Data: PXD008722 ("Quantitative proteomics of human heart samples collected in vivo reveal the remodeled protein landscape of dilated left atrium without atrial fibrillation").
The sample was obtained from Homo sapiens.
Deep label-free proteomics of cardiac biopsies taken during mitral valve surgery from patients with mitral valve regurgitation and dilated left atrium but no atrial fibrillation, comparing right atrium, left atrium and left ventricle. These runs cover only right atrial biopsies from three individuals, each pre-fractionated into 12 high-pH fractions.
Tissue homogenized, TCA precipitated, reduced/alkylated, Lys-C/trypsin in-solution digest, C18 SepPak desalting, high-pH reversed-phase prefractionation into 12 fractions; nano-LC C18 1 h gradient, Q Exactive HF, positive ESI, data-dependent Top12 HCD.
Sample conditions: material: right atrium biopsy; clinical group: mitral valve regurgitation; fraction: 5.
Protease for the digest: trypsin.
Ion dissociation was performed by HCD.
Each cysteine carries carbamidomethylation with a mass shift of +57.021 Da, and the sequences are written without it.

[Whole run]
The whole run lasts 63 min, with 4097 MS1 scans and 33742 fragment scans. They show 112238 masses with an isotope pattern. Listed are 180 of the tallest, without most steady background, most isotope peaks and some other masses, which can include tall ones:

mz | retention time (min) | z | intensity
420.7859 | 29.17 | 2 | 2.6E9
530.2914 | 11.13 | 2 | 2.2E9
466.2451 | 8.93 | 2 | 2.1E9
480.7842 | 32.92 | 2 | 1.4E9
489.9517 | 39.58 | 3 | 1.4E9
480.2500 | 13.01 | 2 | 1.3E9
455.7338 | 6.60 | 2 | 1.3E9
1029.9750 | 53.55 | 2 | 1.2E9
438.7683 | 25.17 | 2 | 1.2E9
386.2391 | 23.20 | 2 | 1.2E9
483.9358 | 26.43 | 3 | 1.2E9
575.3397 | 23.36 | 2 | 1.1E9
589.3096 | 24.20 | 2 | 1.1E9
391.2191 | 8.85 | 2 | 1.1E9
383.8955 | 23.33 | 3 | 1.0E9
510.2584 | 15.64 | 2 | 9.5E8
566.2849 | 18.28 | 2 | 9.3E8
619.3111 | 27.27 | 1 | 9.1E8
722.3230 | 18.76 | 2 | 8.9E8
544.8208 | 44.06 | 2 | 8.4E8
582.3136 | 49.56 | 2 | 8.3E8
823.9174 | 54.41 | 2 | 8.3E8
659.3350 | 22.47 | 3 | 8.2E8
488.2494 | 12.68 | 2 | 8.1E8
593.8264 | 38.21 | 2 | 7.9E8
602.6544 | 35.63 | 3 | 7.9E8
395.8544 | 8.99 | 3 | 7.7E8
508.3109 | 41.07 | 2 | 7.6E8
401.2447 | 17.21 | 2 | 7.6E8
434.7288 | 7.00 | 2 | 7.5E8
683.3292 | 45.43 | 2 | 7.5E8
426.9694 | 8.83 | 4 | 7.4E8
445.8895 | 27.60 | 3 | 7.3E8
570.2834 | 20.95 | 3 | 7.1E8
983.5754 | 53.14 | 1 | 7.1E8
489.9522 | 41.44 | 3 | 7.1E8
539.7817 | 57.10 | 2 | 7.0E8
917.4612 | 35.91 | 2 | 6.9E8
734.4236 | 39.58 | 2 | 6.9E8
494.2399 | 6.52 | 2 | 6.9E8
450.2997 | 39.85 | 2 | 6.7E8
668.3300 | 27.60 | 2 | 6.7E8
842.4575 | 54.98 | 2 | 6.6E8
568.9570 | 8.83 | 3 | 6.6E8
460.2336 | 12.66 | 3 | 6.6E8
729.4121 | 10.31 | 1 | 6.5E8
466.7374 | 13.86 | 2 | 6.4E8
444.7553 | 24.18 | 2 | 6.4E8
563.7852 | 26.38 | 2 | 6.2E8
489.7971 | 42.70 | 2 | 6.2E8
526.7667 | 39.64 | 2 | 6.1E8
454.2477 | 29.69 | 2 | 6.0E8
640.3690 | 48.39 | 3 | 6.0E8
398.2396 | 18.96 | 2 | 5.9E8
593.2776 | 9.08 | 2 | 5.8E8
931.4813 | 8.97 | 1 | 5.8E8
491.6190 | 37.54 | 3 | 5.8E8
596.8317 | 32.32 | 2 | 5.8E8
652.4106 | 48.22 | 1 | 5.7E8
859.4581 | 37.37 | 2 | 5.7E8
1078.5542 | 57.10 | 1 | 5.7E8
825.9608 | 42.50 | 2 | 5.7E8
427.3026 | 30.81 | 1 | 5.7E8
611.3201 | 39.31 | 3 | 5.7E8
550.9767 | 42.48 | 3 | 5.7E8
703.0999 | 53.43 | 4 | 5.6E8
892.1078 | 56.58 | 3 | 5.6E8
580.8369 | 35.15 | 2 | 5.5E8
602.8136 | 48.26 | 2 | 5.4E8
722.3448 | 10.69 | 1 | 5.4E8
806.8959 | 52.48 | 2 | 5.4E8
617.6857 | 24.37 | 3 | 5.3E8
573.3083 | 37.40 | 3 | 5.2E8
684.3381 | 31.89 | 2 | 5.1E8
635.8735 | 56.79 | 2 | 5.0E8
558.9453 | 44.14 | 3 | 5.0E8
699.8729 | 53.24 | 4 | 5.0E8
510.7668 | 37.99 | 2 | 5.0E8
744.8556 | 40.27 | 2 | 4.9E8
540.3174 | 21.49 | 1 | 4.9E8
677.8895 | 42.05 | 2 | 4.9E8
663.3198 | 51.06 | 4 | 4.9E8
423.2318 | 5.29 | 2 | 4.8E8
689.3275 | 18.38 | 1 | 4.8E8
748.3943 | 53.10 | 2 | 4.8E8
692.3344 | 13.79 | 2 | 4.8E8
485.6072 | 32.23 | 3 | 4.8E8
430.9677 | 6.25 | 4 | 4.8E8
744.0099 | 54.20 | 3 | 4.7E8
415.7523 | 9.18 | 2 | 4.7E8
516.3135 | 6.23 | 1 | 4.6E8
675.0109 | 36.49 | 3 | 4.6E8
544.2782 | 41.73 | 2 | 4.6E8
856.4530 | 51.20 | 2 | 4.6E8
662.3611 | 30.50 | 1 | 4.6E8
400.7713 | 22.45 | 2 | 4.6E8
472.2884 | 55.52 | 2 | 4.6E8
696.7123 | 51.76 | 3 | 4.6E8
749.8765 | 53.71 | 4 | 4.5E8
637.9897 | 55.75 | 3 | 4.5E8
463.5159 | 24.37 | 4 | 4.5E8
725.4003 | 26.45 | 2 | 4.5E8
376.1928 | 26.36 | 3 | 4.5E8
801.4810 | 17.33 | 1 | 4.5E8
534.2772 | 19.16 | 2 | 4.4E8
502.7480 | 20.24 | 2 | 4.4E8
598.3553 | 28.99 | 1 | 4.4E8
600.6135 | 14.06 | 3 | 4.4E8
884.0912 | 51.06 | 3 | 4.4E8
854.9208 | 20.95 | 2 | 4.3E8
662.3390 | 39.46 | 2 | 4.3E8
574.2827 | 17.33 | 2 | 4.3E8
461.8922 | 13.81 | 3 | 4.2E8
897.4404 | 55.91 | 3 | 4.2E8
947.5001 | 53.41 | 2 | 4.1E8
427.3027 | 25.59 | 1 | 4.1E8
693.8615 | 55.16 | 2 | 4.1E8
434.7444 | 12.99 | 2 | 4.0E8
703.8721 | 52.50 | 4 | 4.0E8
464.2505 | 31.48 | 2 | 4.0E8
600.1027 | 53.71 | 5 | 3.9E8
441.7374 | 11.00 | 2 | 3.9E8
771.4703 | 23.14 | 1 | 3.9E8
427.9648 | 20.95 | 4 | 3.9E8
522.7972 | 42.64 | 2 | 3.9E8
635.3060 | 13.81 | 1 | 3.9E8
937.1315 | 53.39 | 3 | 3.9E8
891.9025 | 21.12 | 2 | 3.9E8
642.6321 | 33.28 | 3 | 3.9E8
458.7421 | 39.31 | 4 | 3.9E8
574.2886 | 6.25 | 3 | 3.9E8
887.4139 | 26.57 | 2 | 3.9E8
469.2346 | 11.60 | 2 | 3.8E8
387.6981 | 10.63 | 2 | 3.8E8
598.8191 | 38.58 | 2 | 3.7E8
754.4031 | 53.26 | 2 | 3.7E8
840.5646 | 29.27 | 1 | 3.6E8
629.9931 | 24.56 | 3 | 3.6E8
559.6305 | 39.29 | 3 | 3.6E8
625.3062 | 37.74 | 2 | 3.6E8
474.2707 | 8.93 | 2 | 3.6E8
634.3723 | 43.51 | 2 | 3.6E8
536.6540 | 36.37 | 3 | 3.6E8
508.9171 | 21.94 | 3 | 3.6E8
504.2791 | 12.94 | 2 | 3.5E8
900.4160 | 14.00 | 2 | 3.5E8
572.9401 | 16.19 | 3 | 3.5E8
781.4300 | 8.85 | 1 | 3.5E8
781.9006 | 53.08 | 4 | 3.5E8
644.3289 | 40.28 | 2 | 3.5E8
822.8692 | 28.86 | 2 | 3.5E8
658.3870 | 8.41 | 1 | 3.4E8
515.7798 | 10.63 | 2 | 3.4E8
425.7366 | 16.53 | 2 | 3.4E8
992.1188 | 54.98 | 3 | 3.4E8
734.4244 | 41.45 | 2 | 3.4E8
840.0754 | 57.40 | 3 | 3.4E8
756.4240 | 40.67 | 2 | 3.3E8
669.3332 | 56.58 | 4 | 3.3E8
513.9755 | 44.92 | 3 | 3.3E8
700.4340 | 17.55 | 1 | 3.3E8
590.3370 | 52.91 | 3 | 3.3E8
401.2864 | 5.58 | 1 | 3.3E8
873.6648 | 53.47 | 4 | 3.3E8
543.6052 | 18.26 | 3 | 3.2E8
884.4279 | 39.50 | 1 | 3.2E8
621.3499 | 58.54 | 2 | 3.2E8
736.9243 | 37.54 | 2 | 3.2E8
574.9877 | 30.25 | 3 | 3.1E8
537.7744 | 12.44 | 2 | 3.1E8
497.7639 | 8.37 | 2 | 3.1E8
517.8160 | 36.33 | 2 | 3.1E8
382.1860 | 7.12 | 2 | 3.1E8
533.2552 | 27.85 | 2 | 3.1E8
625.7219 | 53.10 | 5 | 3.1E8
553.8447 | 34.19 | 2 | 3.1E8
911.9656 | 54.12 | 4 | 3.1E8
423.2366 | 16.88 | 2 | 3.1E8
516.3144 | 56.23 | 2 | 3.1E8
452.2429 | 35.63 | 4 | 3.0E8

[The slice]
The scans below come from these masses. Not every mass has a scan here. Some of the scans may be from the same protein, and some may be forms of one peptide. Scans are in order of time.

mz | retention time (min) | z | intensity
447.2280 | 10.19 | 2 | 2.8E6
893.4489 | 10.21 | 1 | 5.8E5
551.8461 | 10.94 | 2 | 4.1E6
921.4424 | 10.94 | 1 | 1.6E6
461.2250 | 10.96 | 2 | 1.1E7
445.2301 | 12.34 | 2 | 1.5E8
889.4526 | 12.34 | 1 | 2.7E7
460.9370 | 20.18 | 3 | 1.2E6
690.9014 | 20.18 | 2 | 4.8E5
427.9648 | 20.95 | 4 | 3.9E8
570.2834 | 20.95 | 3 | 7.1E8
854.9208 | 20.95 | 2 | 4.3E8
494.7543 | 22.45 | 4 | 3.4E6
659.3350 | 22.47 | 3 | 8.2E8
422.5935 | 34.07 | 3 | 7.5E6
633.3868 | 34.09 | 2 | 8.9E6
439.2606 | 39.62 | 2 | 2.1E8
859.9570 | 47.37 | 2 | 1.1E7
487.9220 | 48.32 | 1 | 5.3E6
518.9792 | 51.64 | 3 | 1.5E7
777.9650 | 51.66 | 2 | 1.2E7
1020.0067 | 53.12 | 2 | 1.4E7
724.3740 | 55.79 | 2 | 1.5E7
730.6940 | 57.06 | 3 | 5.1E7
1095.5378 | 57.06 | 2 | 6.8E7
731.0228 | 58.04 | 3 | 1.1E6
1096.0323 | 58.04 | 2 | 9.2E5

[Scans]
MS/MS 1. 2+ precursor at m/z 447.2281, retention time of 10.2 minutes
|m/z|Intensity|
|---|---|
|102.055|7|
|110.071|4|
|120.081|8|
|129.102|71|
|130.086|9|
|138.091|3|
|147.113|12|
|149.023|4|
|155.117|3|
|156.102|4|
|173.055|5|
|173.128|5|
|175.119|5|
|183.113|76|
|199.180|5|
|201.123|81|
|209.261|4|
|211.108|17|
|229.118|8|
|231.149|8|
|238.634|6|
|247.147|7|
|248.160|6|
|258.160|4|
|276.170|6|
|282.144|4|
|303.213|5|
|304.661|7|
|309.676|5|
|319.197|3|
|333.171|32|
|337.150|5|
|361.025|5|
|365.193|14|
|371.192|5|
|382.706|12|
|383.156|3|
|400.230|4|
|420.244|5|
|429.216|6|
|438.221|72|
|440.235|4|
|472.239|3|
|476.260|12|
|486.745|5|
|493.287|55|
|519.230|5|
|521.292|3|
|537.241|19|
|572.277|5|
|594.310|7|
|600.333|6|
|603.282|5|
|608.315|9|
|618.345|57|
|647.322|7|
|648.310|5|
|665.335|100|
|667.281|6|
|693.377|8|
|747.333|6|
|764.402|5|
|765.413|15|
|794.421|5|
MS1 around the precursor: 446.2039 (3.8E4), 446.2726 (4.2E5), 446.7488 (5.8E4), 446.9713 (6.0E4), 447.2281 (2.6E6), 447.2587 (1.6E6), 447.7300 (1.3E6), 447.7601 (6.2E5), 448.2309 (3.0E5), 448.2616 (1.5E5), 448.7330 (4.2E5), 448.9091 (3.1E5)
Fragment matches: 102.055 a1, 129.102 y1-H2O, 130.086 y1-NH3, 147.113 y1, 173.055 GD internal, 201.123 a2, 211.108 b2-H2O, 229.118 b2, 303.213 y2, 304.661 y4++, 333.171 y5++, 382.706 y6++, 383.156 b4-H2O, 438.221 prec-H2O++, 476.260 y3-NH3, 493.287 y3, 519.230 GDW[+3.9949]R internal, 608.315 y4, 647.322 y5-H2O, 648.310 y5-NH3, 665.335 y5, 747.333 b6, 764.402 y6
Top candidate: EVGDW[+3.9949]RK
Posterior probability: 90%

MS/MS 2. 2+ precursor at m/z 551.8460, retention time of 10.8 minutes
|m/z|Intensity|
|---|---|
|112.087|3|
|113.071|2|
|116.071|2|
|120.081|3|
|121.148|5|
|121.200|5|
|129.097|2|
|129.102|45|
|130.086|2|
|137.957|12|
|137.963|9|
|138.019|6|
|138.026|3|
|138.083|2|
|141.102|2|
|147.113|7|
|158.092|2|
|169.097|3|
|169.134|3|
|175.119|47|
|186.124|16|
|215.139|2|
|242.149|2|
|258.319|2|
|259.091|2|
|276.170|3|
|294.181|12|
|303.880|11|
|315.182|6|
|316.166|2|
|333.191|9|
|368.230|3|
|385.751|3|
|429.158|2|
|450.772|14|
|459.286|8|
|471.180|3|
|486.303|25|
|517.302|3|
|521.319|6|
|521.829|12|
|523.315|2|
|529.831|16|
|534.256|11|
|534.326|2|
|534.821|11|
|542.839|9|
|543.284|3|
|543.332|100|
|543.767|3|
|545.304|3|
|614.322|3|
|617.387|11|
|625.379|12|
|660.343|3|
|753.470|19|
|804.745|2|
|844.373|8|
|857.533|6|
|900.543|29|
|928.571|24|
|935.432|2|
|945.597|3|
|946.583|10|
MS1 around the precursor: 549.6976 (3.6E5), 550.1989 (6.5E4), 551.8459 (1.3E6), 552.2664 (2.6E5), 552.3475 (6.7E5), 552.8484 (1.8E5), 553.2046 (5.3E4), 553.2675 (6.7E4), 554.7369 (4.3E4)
Fragment matches: 112.087 R-NH3 immonium, 120.081 F immonium, 158.092 y1-NH3, 169.097 b2-NH3, 175.119 y1, 186.124 b2, 215.139 TL internal, 276.170 KF internal, 315.182 b3-H2O, 316.166 b3-NH3, 333.191 b3, 385.751 y6++, 450.772 y7-NH3++, 459.286 y7++, 486.303 y4, 542.839 prec-H2O++, 543.332 prec-NH3++, 617.387 b5, 625.379 y5-NH3, 753.470 y6-NH3, 900.543 y7-NH3, 928.571 b8
Top candidate: GKFKRPTLR
Posterior probability: 90%

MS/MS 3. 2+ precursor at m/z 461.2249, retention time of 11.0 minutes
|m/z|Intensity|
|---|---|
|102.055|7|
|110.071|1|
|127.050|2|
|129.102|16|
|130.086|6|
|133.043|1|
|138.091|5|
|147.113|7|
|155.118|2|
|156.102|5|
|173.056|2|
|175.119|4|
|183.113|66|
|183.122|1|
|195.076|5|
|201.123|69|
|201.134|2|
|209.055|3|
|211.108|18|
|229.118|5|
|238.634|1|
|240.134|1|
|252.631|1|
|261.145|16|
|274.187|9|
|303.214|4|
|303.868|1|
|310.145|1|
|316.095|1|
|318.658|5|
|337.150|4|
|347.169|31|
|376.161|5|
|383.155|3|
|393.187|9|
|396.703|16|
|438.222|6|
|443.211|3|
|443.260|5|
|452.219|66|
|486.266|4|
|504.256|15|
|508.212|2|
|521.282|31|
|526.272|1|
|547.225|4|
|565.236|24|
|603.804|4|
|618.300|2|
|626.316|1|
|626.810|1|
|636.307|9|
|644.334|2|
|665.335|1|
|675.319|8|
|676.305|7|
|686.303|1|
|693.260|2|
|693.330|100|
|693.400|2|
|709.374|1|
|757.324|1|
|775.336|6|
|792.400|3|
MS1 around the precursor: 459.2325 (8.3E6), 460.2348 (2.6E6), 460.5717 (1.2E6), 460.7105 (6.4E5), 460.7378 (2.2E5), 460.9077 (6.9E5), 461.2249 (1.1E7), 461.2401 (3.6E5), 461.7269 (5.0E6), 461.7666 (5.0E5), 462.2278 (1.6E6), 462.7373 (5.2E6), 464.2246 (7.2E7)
Compared with scan 1, the neutral mass is about 27.99 Da heavier. The peaks in common include that scan's b2, y1 and y2. Moved by the same mass, divided by the ion's charge: that scan's b6 to 775.336, y3 to 521.282, y4 to 636.307, y4++ to 318.658, y5 to 693.330.
Fragment matches: 102.055 a1, 129.102 y1-H2O, 130.086 y1-NH3, 147.113 y1, 173.056 GD internal, 201.123 a2, 211.108 b2-H2O, 229.118 b2, 303.214 y2, 310.145 y4-NH3++, 318.658 y4++, 347.169 y5++, 383.155 b4-H2O, 396.703 y6++, 452.219 prec-H2O++, 504.256 y3-NH3, 521.282 y3, 547.225 GDW[+31.9898]R internal, 618.300 y4-H2O, 636.307 y4, 675.319 y5-H2O, 676.305 y5-NH3, 693.330 y5, 757.324 b6-H2O, 775.336 b6, 792.400 y6
Top candidate: EVGDW[+31.9898]RK
Posterior probability: 90%

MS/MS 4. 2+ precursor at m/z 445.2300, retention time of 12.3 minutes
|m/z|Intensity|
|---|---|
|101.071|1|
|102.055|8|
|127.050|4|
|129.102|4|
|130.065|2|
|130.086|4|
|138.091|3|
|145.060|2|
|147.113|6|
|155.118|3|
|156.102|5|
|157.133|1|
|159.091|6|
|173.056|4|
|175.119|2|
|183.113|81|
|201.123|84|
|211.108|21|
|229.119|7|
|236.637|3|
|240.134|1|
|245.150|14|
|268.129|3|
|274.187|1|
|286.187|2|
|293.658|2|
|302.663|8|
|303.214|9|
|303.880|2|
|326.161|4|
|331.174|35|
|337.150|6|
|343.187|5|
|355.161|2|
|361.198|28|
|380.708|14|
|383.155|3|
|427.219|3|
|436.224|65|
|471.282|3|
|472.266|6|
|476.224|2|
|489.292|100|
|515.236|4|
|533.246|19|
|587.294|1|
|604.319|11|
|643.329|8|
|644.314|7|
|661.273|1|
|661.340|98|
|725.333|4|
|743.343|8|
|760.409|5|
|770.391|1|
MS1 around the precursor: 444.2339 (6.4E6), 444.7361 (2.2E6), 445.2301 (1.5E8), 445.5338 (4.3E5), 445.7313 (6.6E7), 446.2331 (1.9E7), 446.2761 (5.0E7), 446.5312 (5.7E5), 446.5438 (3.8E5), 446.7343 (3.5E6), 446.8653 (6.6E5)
Relative to scan 1, this peptide measures about 4.00 Da lighter. Shared peaks include scan 1's b2, y1 and y2. Moved by the same mass, divided by the ion's charge: scan 1's b6 to 743.343, y3 to 489.292, y4 to 604.319, y4++ to 302.663, y5 to 661.340.
Fragment matches: 102.055 a1, 129.102 y1-H2O, 130.086 y1-NH3, 145.060 GD-CO internal, 147.113 y1, 159.091 W immonium, 173.056 GD internal, 201.123 a2, 211.108 b2-H2O, 229.119 b2, 268.129 b3-H2O, 286.187 y2-NH3, 293.658 y4-H2O++, 302.663 y4++, 303.214 y2, 331.174 y5++, 343.187 WR internal, 380.708 y6++, 383.155 b4-H2O, 436.224 prec-H2O++, 471.282 y3-H2O, 472.266 y3-NH3, 489.292 y3, 515.236 GDWR internal, 587.294 y4-NH3, 604.319 y4, 643.329 y5-H2O, 644.314 y5-NH3, 661.340 y5, 725.333 b6-H2O, 743.343 b6, 760.409 y6
Top candidate: EVGDWRK
Posterior probability: 99%

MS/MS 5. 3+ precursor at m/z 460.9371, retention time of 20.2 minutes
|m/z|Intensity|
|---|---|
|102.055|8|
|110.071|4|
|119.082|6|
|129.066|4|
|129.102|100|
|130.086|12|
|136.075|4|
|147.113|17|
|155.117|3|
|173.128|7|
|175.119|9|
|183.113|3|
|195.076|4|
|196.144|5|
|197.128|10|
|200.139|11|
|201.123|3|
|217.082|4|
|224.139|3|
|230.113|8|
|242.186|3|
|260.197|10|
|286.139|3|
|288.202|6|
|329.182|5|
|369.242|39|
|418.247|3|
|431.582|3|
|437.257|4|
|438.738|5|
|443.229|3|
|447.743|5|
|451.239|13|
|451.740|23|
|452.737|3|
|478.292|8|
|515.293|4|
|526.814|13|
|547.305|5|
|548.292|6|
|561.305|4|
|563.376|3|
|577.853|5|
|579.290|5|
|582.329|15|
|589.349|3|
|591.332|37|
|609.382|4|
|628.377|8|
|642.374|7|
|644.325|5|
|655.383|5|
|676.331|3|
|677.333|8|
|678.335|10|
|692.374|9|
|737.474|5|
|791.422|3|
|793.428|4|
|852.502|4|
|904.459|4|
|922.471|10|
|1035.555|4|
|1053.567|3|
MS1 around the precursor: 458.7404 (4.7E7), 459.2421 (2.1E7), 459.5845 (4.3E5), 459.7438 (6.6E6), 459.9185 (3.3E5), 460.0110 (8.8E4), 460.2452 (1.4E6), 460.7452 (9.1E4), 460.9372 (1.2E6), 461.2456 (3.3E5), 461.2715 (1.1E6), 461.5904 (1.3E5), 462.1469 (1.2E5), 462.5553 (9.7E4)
Fragment matches: 102.055 E immonium, 110.071 H immonium, 129.102 y1-H2O, 130.086 y1-NH3, 147.113 y1, 183.113 b2-NH3, 200.139 b2, 242.186 y2-H2O, 260.197 y2, 329.182 b3, 369.242 y6++, 418.247 y7-NH3++, 437.257 y11+++, 526.814 y9++, 561.305 b10++, 582.329 y10-H2O++, 591.332 y10++, 644.325 b6, 655.383 y11++, 737.474 y6, 852.502 y7
Top candidate: AKESLDLRAHLK
Posterior probability: 99%

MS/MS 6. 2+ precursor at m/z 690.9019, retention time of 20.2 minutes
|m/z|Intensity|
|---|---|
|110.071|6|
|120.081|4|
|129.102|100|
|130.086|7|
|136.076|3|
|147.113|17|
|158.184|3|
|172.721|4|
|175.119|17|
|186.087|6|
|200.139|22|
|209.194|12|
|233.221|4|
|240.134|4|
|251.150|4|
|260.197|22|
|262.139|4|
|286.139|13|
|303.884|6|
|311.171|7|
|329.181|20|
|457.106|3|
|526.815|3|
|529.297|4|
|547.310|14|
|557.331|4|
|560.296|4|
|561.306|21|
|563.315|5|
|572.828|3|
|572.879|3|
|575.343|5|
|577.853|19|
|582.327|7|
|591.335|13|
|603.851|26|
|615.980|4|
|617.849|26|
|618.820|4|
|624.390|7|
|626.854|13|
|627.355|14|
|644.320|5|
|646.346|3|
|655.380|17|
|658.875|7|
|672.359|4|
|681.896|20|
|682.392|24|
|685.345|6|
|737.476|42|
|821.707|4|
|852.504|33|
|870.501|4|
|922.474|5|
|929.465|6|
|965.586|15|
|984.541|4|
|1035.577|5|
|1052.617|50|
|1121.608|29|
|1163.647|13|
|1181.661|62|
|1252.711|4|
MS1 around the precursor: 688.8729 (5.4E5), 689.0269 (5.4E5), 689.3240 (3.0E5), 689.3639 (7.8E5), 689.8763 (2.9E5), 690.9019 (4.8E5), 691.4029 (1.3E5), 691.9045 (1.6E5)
The same neutral mass as scan 5, in a different charge state and at about the same time. Shared peaks include scan 5's b10++, y1, y2, y6, y7, y9++, y10++ and y11++.
Fragment matches: 110.071 H immonium, 129.102 y1-H2O, 130.086 y1-NH3, 147.113 y1, 200.139 b2, 251.150 HL internal, 260.197 y2, 311.171 b3-H2O, 329.181 b3, 526.815 y9++, 529.297 b5, 561.306 b10++, 582.327 y10-H2O++, 591.335 y10++, 617.849 b11++, 624.390 y5, 644.320 b6, 655.380 y11++, 681.896 prec-H2O++, 682.392 prec-NH3++, 737.476 y6, 852.504 y7, 965.586 y8, 984.541 b9, 1052.617 y9, 1121.608 b10, 1163.647 y10-H2O, 1181.661 y10
Top candidate: AKESLDLRAHLK
Posterior probability: 99%

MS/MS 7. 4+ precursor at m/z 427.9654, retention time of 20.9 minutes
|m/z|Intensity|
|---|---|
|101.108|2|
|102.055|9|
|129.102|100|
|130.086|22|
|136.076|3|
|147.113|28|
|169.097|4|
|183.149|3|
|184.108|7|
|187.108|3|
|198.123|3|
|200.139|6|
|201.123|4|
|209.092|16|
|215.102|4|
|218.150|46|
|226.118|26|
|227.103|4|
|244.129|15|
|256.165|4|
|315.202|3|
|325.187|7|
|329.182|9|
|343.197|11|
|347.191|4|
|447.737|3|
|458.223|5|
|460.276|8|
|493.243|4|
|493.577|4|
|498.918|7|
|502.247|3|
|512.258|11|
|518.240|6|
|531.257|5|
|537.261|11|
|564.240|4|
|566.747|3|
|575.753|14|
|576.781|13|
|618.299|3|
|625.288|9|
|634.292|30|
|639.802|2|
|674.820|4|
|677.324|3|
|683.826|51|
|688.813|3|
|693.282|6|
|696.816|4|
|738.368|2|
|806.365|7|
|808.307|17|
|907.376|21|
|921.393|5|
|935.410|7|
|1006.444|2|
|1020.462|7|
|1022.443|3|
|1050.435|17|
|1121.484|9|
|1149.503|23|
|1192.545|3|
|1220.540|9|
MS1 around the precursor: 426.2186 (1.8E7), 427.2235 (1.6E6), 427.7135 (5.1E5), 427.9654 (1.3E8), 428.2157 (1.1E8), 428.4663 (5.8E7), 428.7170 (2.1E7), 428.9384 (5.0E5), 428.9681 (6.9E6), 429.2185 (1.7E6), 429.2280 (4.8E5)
Fragment matches: 101.108 K immonium, 102.055 E immonium, 129.102 y1-H2O, 130.086 y1-NH3, 136.076 Y immonium, 147.113 y1, 187.108 a2, 200.139 y2-H2O, 201.123 y2-NH3, 215.102 b2, 218.150 y2, 244.129 DK internal, 315.202 a3, 325.187 b3-H2O, 329.182 y3-H2O, 343.197 b3, 347.191 y3, 447.737 y7++, 458.223 DKVD internal, 460.276 y4, 498.918 y12+++, 512.258 y8++, 537.261 y13+++, 564.240 ERYD internal, 576.781 y9++, 625.288 b10++, 634.292 y10++, 674.820 y11-H2O++, 683.826 y11++, 738.368 y6
Top candidate: VDKVDEERYDIEAK
Posterior probability: 99%

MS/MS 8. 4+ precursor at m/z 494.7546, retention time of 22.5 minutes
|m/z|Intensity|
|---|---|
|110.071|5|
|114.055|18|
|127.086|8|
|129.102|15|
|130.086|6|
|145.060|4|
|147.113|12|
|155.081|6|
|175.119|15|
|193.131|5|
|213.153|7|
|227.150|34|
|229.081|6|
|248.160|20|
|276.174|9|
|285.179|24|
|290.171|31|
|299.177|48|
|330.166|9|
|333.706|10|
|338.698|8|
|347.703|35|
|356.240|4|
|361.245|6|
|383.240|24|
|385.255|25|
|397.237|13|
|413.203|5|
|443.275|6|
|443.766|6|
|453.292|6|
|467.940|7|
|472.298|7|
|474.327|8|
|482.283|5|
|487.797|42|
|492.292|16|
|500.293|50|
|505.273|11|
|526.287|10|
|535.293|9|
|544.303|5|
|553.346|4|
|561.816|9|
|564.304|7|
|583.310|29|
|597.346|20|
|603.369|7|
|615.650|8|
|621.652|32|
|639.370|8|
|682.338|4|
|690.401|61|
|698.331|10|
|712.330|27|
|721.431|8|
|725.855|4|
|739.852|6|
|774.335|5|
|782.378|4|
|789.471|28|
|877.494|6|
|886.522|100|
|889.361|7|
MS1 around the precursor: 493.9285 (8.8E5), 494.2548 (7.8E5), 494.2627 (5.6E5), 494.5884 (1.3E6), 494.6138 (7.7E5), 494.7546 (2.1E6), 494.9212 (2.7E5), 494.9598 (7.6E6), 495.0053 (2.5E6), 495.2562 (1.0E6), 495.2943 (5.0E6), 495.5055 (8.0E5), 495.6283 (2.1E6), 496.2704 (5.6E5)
Fragment matches: 114.055 b1, 175.119 y1, 193.131 y3++, 229.081 b2, 385.255 y3, 467.940 y13+++, 487.797 y9++, 535.293 y15+++, 553.346 y5, 564.304 y16+++, 583.310 y17+++, 621.652 y18+++, 712.330 b14++, 721.431 y7
Top candidate: [+42.0106]-ADGSSDAAREPRPAPAPIR
Posterior probability: 99%

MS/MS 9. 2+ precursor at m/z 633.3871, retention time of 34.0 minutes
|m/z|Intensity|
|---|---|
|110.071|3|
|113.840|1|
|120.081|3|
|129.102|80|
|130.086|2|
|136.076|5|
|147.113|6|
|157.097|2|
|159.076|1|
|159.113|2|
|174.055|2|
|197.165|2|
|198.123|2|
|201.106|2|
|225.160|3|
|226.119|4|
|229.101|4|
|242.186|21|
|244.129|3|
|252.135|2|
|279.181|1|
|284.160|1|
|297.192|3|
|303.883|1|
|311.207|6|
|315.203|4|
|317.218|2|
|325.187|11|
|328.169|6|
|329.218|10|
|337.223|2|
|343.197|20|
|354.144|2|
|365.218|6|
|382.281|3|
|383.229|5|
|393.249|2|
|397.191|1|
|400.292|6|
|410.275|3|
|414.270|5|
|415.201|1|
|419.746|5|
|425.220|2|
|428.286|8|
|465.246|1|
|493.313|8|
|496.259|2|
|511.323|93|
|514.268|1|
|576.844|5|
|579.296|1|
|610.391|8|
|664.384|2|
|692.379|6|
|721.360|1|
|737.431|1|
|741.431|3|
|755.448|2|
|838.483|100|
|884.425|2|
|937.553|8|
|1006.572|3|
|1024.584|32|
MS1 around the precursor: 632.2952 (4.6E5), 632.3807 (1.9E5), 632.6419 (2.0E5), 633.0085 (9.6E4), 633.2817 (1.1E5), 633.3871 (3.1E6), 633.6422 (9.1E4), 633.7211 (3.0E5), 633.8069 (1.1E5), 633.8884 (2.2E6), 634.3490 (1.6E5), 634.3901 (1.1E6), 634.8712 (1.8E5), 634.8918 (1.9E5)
Fragment matches: 129.102 y1-H2O, 130.086 y1-NH3, 147.113 y1, 201.106 PM-CO internal, 225.160 b2-NH3, 229.101 PM internal, 242.186 b2, 252.135 PPG internal, 284.160 SVP internal, 297.192 KSV-H2O internal, 311.207 b3-H2O, 315.203 KSV internal, 317.218 y3, 328.169 VPM internal, 329.218 b3, 365.218 PPGI internal, 400.292 a4, 410.275 b4-H2O, 414.270 y4, 415.201 SVPM internal, 419.746 y8++, 425.220 PMVP internal, 428.286 b4, 511.323 y5, 576.844 y11++, 579.296 PMVPPG internal, 610.391 y6, 737.431 b7-H2O, 741.431 y7, 755.448 b7, 838.483 y8, 937.553 y9, 1006.572 b10, 1024.584 y10
Top candidate: LKSVPMVPPGIK
Posterior probability: 99%

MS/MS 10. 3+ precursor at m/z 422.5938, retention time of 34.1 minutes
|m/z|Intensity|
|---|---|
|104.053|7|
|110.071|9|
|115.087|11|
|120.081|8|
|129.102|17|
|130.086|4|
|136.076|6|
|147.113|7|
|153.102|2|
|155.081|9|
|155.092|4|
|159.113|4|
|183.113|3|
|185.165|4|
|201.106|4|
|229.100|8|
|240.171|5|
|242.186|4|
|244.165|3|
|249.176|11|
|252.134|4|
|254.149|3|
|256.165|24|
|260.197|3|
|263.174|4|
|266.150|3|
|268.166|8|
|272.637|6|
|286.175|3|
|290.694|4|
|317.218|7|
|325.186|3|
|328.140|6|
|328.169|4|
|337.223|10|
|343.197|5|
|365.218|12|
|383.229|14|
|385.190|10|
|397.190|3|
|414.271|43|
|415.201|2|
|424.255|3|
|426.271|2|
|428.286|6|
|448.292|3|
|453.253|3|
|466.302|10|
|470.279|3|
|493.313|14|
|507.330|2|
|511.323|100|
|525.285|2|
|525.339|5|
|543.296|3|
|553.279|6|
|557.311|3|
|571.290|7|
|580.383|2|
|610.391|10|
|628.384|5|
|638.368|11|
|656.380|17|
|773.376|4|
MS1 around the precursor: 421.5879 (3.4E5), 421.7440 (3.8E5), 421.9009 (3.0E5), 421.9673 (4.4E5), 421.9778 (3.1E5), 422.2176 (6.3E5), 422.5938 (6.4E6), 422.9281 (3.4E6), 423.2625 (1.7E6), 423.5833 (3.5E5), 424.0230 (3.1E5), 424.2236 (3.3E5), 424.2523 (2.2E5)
The same neutral mass as scan 9, in a different charge state and at about the same time. Recurring here: that scan's b2, b4, y1, y3, y4, y5 and y6.
Fragment matches: 104.053 M immonium, 129.102 y1-H2O, 130.086 y1-NH3, 147.113 y1, 155.081 PG internal, 159.113 y3++, 201.106 PM-CO internal, 229.100 PM internal, 242.186 b2, 252.134 PPG internal, 256.165 y5++, 260.197 y2, 263.174 b5++, 268.166 PGI internal, 317.218 y3, 328.169 VPM internal, 365.218 PPGI internal, 414.271 y4, 415.201 SVPM internal, 428.286 b4, 507.330 b5-H2O, 511.323 y5, 525.339 b5, 610.391 y6, 628.384 a6, 638.368 b6-H2O, 656.380 b6
Top candidate: LKSVPMVPPGIK
Posterior probability: 99%

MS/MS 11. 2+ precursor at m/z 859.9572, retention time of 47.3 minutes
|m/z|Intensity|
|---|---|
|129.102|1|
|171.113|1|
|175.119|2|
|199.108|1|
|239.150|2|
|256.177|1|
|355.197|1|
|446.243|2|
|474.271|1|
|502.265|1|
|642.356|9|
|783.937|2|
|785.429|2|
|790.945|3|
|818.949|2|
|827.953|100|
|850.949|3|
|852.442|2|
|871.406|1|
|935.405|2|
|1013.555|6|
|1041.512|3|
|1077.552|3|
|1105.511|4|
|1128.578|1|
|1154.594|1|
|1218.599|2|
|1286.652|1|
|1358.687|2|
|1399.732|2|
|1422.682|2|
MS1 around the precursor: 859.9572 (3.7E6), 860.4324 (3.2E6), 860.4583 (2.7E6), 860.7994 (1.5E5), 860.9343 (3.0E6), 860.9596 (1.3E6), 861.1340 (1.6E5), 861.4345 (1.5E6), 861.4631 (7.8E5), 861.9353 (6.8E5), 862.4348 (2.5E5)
Fragment matches: 175.119 y1, 239.150 b2-NH3, 256.177 b2, 642.356 b6, 827.953 prec-CH4SO++, 850.949 prec-H2O++, 1013.555 y10-CH4SO, 1077.552 y10, 1128.578 y11-CH4SO, 1286.652 y13-CH4SO, 1399.732 b13-NH3
Top candidate: VRISADAMM[+15.9949]QALLGAR
Posterior probability: 35%
Alternative assignments: VRISADAM[+15.9949]MQALLGAR [25%]; something unlisted [40%]
Another precursor seems to contribute: TPVGFIGLGNM[+15.9949]GNPMAK (2+, m/z 860.43): 199.108 b2, 355.197 b4, 446.243 y4, 502.265 b5, 935.405 y9, 1105.511 y11, 1218.599 y12, 1422.682 y14

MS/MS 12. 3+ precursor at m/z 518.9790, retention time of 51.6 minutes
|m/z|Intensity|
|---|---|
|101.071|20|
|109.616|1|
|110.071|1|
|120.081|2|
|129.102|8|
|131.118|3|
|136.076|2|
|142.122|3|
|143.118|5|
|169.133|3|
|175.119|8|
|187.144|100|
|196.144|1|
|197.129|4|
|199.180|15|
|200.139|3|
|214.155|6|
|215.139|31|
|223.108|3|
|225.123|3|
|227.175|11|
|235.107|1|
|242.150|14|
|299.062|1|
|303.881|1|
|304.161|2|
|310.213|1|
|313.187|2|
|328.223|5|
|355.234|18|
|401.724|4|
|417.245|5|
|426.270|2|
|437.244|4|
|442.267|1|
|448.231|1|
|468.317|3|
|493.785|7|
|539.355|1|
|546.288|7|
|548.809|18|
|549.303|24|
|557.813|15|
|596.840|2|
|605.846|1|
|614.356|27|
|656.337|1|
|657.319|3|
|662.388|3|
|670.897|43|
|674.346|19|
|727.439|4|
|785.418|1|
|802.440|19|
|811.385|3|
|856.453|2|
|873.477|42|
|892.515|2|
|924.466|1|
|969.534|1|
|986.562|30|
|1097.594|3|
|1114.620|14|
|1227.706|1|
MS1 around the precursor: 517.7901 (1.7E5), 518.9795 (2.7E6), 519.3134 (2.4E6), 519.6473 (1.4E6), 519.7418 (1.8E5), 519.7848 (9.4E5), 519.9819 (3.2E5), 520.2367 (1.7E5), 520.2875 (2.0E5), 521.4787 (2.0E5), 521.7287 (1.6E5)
Fragment matches: 101.071 Q immonium, 175.119 y1, 187.144 a2, 197.129 b2-H2O, 199.180 LL-CO internal, 200.139 AK internal, 214.155 LQ-CO internal, 215.139 b2, 227.175 LL internal, 242.150 LQ internal, 304.161 y2, 310.213 b3-H2O, 313.187 QIA internal, 328.223 b3, 355.234 LLQ internal, 401.724 y6++, 417.245 y3, 426.270 LQIA internal, 437.244 y7++, 468.317 LLLQ internal, 493.785 y8++, 546.288 y4, 548.809 y9-H2O++, 549.303 y9-NH3++, 557.813 y9++, 605.846 y10-NH3++, 614.356 y10++, 656.337 y5-H2O, 657.319 y5-NH3, 662.388 y11-NH3++, 670.897 y11++, 674.346 y5, 727.439 y12++, 785.418 y6-NH3, 802.440 y6, 856.453 y7-NH3, 873.477 y7, 969.534 y8-NH3, 986.562 y8, 1097.594 y9-NH3, 1114.620 y9, 1227.706 y10
Top candidate: TLLLQIAKQELER
Posterior probability: 99%

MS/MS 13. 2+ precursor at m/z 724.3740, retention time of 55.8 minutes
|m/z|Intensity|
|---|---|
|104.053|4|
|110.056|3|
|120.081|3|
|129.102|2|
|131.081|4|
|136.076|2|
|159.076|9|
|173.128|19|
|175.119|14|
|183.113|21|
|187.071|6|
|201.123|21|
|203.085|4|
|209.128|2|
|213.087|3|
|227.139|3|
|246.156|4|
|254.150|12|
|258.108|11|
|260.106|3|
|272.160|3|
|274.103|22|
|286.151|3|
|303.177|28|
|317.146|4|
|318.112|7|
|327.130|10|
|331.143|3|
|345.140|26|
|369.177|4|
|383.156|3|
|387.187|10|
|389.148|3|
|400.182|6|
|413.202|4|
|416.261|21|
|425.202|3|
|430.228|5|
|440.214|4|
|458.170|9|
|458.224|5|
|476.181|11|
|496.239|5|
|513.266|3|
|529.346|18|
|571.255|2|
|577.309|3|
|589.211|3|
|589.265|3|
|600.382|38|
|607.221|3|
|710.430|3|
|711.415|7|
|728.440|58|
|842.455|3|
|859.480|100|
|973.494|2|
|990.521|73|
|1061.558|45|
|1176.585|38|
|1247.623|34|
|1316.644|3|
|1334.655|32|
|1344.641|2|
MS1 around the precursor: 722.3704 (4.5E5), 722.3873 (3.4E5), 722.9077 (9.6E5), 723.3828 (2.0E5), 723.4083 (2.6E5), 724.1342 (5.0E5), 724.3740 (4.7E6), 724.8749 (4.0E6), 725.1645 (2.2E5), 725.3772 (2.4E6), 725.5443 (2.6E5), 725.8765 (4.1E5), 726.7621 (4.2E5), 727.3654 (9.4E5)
Fragment matches: 104.053 M immonium, 131.081 SA-CO internal, 159.076 SA internal, 173.128 a2, 175.119 y1, 183.113 b2-H2O, 187.071 AD internal, 201.123 b2, 203.085 AM internal, 246.156 y2, 254.150 b3-H2O, 258.108 ADA internal, 260.106 MQ internal, 272.160 b3, 274.103 SAD internal, 286.151 y3-NH3, 303.177 y3, 318.112 DAM internal, 331.143 MQA internal, 345.140 SADA internal, 369.177 b4-H2O, 387.187 b4, 389.148 ADAM internal, 416.261 y4, 430.228 a5, 440.214 b5-H2O, 458.224 b5, 529.346 y5, 571.255 b6-H2O, 589.265 b6, 600.382 y6, 711.415 y7-NH3, 728.440 y7, 842.455 y8-NH3, 859.480 y8, 973.494 y9-NH3, 990.521 y9, 1061.558 y10, 1176.585 y11, 1247.623 y12, 1316.644 y13-H2O, 1334.655 y13
Top candidate: ISADAMMQALLGAR
Posterior probability: 99%

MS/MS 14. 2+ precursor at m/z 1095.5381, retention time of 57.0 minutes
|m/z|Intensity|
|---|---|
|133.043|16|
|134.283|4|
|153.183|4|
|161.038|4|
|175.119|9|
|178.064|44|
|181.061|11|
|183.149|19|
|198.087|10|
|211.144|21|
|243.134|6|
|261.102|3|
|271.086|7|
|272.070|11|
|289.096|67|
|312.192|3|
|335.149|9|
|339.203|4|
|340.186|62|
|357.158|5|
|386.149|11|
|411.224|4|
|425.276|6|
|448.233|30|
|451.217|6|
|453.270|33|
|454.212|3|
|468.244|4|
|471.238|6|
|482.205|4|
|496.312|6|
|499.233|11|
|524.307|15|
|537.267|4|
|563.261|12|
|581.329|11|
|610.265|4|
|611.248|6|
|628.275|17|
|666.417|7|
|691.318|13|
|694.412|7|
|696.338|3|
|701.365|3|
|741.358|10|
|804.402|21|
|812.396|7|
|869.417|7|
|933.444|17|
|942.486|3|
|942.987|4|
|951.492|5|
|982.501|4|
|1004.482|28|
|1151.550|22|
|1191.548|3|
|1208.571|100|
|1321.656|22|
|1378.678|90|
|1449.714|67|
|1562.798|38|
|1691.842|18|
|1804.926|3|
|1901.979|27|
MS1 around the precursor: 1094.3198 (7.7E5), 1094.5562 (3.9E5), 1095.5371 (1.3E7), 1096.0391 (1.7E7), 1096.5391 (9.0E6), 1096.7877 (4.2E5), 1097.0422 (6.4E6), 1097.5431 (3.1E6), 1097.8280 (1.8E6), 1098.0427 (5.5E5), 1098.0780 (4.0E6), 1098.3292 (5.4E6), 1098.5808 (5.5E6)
Fragment matches: 133.043 a1, 175.119 y1, 183.149 PL-CO internal, 211.144 PL internal, 243.134 LE internal, 261.102 a2, 271.086 b2-H2O, 272.070 b2-NH3, 289.096 b2, 335.149 y2, 339.203 QPL internal, 340.186 PLE internal, 386.149 b3, 448.233 y3, 453.270 PLEL internal, 468.244 QPLE internal, 471.238 a4, 482.205 b4-NH3, 499.233 b4, 524.307 PLELA internal, 563.261 y4, 581.329 PLELAG internal, 610.265 b5-H2O, 611.248 b5-NH3, 628.275 b5, 691.318 y5, 741.358 b6, 804.402 y6, 812.396 b7, 869.417 b8, 933.444 y7, 942.486 y17-H2O++, 942.987 y17-NH3++, 951.492 y17++, 982.501 b9, 1004.482 y8, 1151.550 y9, 1191.548 y10-NH3, 1208.571 y10, 1321.656 y11, 1378.678 y12, 1449.714 y13, 1562.798 y14, 1691.842 y15, 1804.926 y16, 1901.979 y17
Top candidate: CQPLELAGLGFAELQDLCR
Posterior probability: 99%

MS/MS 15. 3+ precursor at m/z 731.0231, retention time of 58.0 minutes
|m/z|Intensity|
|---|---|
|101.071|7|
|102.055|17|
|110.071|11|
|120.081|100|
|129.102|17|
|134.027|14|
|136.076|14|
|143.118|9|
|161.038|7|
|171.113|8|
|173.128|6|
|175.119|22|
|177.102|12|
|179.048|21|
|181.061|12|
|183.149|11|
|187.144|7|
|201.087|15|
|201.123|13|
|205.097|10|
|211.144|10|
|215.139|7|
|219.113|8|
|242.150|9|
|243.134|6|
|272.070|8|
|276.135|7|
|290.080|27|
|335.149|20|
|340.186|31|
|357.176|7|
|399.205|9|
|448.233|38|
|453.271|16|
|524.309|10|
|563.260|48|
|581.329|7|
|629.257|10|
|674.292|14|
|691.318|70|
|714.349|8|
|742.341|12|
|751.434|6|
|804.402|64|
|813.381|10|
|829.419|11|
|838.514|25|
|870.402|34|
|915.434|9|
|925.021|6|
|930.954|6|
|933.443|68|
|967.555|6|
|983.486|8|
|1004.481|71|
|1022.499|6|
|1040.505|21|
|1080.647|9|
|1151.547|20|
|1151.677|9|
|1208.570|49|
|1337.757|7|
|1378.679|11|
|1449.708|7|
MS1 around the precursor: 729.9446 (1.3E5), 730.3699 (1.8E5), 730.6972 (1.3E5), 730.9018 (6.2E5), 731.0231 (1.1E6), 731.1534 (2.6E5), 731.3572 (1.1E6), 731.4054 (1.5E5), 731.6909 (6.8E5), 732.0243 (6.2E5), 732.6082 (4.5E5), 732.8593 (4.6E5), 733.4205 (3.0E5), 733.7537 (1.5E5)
Compared with scan 14, the neutral mass is about 0.99 Da heavier. The peaks in common include that scan's y5, y6, y7, y8, y9, y10, y12 and y13. Moved by the same mass: that scan's b2 to 290.080, b5 to 629.257, b6 to 742.341, b7 to 813.381, b8 to 870.402.
Fragment matches: 101.071 Q immonium, 102.055 E immonium, 120.081 F immonium, 143.118 GL-CO internal, 171.113 GL internal, 175.119 y1, 177.102 GF-CO internal, 183.149 PL-CO internal, 201.087 AE internal, 205.097 GF internal, 211.144 PL internal, 215.139 LE-CO internal, 219.113 FA internal, 242.150 LQ internal, 243.134 LE internal, 272.070 b2-H2O, 276.135 GFA internal, 290.080 b2, 335.149 y2, 340.186 Q[+0.9840]PL internal, 357.176 LQD internal, 448.233 y3, 453.271 PLEL internal, 524.309 PLELA internal, 563.260 y4, 581.329 PLELAG internal, 629.257 b5, 674.292 y5-NH3, 691.318 y5, 714.349 a6, 742.341 b6, 804.402 y6, 813.381 b7, 870.402 b8, 915.434 y7-H2O, 933.443 y7, 983.486 b9, 1004.481 y8, 1022.499 b10-H2O, 1040.505 b10, 1151.547 y9, 1208.570 y10, 1378.679 y12, 1449.708 y13
Top candidate: CQ[+0.9840]PLELAGLGFAELQDLCR
Posterior probability: 99%

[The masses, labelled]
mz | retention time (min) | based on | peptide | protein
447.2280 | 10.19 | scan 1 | EVGDW[+3.9949]RK | TNNI3 (or a close relative)
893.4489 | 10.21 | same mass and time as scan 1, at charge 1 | EVGDW[+3.9949]RK | TNNI3 (or a close relative)
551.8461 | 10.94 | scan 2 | GKFKRPTLR | TNNI3
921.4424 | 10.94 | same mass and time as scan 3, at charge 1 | EVGDW[+31.9898]RK | TNNI3 (or a close relative)
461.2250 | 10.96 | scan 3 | EVGDW[+31.9898]RK | TNNI3 (or a close relative)
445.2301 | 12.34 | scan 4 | EVGDWRK | TNNI3 (or a close relative)
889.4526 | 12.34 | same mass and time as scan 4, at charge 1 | EVGDWRK | TNNI3 (or a close relative)
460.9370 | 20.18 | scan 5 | AKESLDLRAHLK | TNNI3
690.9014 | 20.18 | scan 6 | AKESLDLRAHLK | TNNI3
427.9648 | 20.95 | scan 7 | VDKVDEERYDIEAK | TNNI3
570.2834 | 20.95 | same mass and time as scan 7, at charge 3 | VDKVDEERYDIEAK | TNNI3
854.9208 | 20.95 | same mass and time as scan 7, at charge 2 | VDKVDEERYDIEAK | TNNI3
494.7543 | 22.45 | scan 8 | [+42.0106]-ADGSSDAAREPRPAPAPIR | TNNI3
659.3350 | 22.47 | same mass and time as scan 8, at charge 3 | [+42.0106]-ADGSSDAAREPRPAPAPIR | TNNI3
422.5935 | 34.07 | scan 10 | LKSVPMVPPGIK | LUM
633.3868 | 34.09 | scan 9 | LKSVPMVPPGIK | LUM
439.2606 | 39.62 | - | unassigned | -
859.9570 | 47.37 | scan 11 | VRISADAMM[+15.9949]QALLGAR (only a guess) | TNNI3, if the peptide is right
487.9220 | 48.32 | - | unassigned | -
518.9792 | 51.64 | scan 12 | TLLLQIAKQELER | TNNI3
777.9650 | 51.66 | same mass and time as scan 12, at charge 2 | TLLLQIAKQELER | TNNI3
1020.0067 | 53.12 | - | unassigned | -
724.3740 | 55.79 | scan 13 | ISADAMMQALLGAR | TNNI3
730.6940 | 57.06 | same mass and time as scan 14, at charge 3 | CQPLELAGLGFAELQDLCR | TNNI3
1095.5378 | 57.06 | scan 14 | CQPLELAGLGFAELQDLCR | TNNI3
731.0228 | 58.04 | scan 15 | CQ[+0.9840]PLELAGLGFAELQDLCR | TNNI3
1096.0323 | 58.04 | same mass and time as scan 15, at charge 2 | CQ[+0.9840]PLELAGLGFAELQDLCR | TNNI3

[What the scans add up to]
- Scans 1, 2, 3, 4, 5, 6, 7, 8, 12, 13, 14 and 15: 8 peptides of Troponin I, cardiac muscle (TNNI3, P19429). These scans cover residues 2-20, 51-63, 80-98, 104-117, 137-145, 149-174 and 187-193 of its 210 residues. 1 of the peptides could also come from a close relative. Scan 11 may belong here too.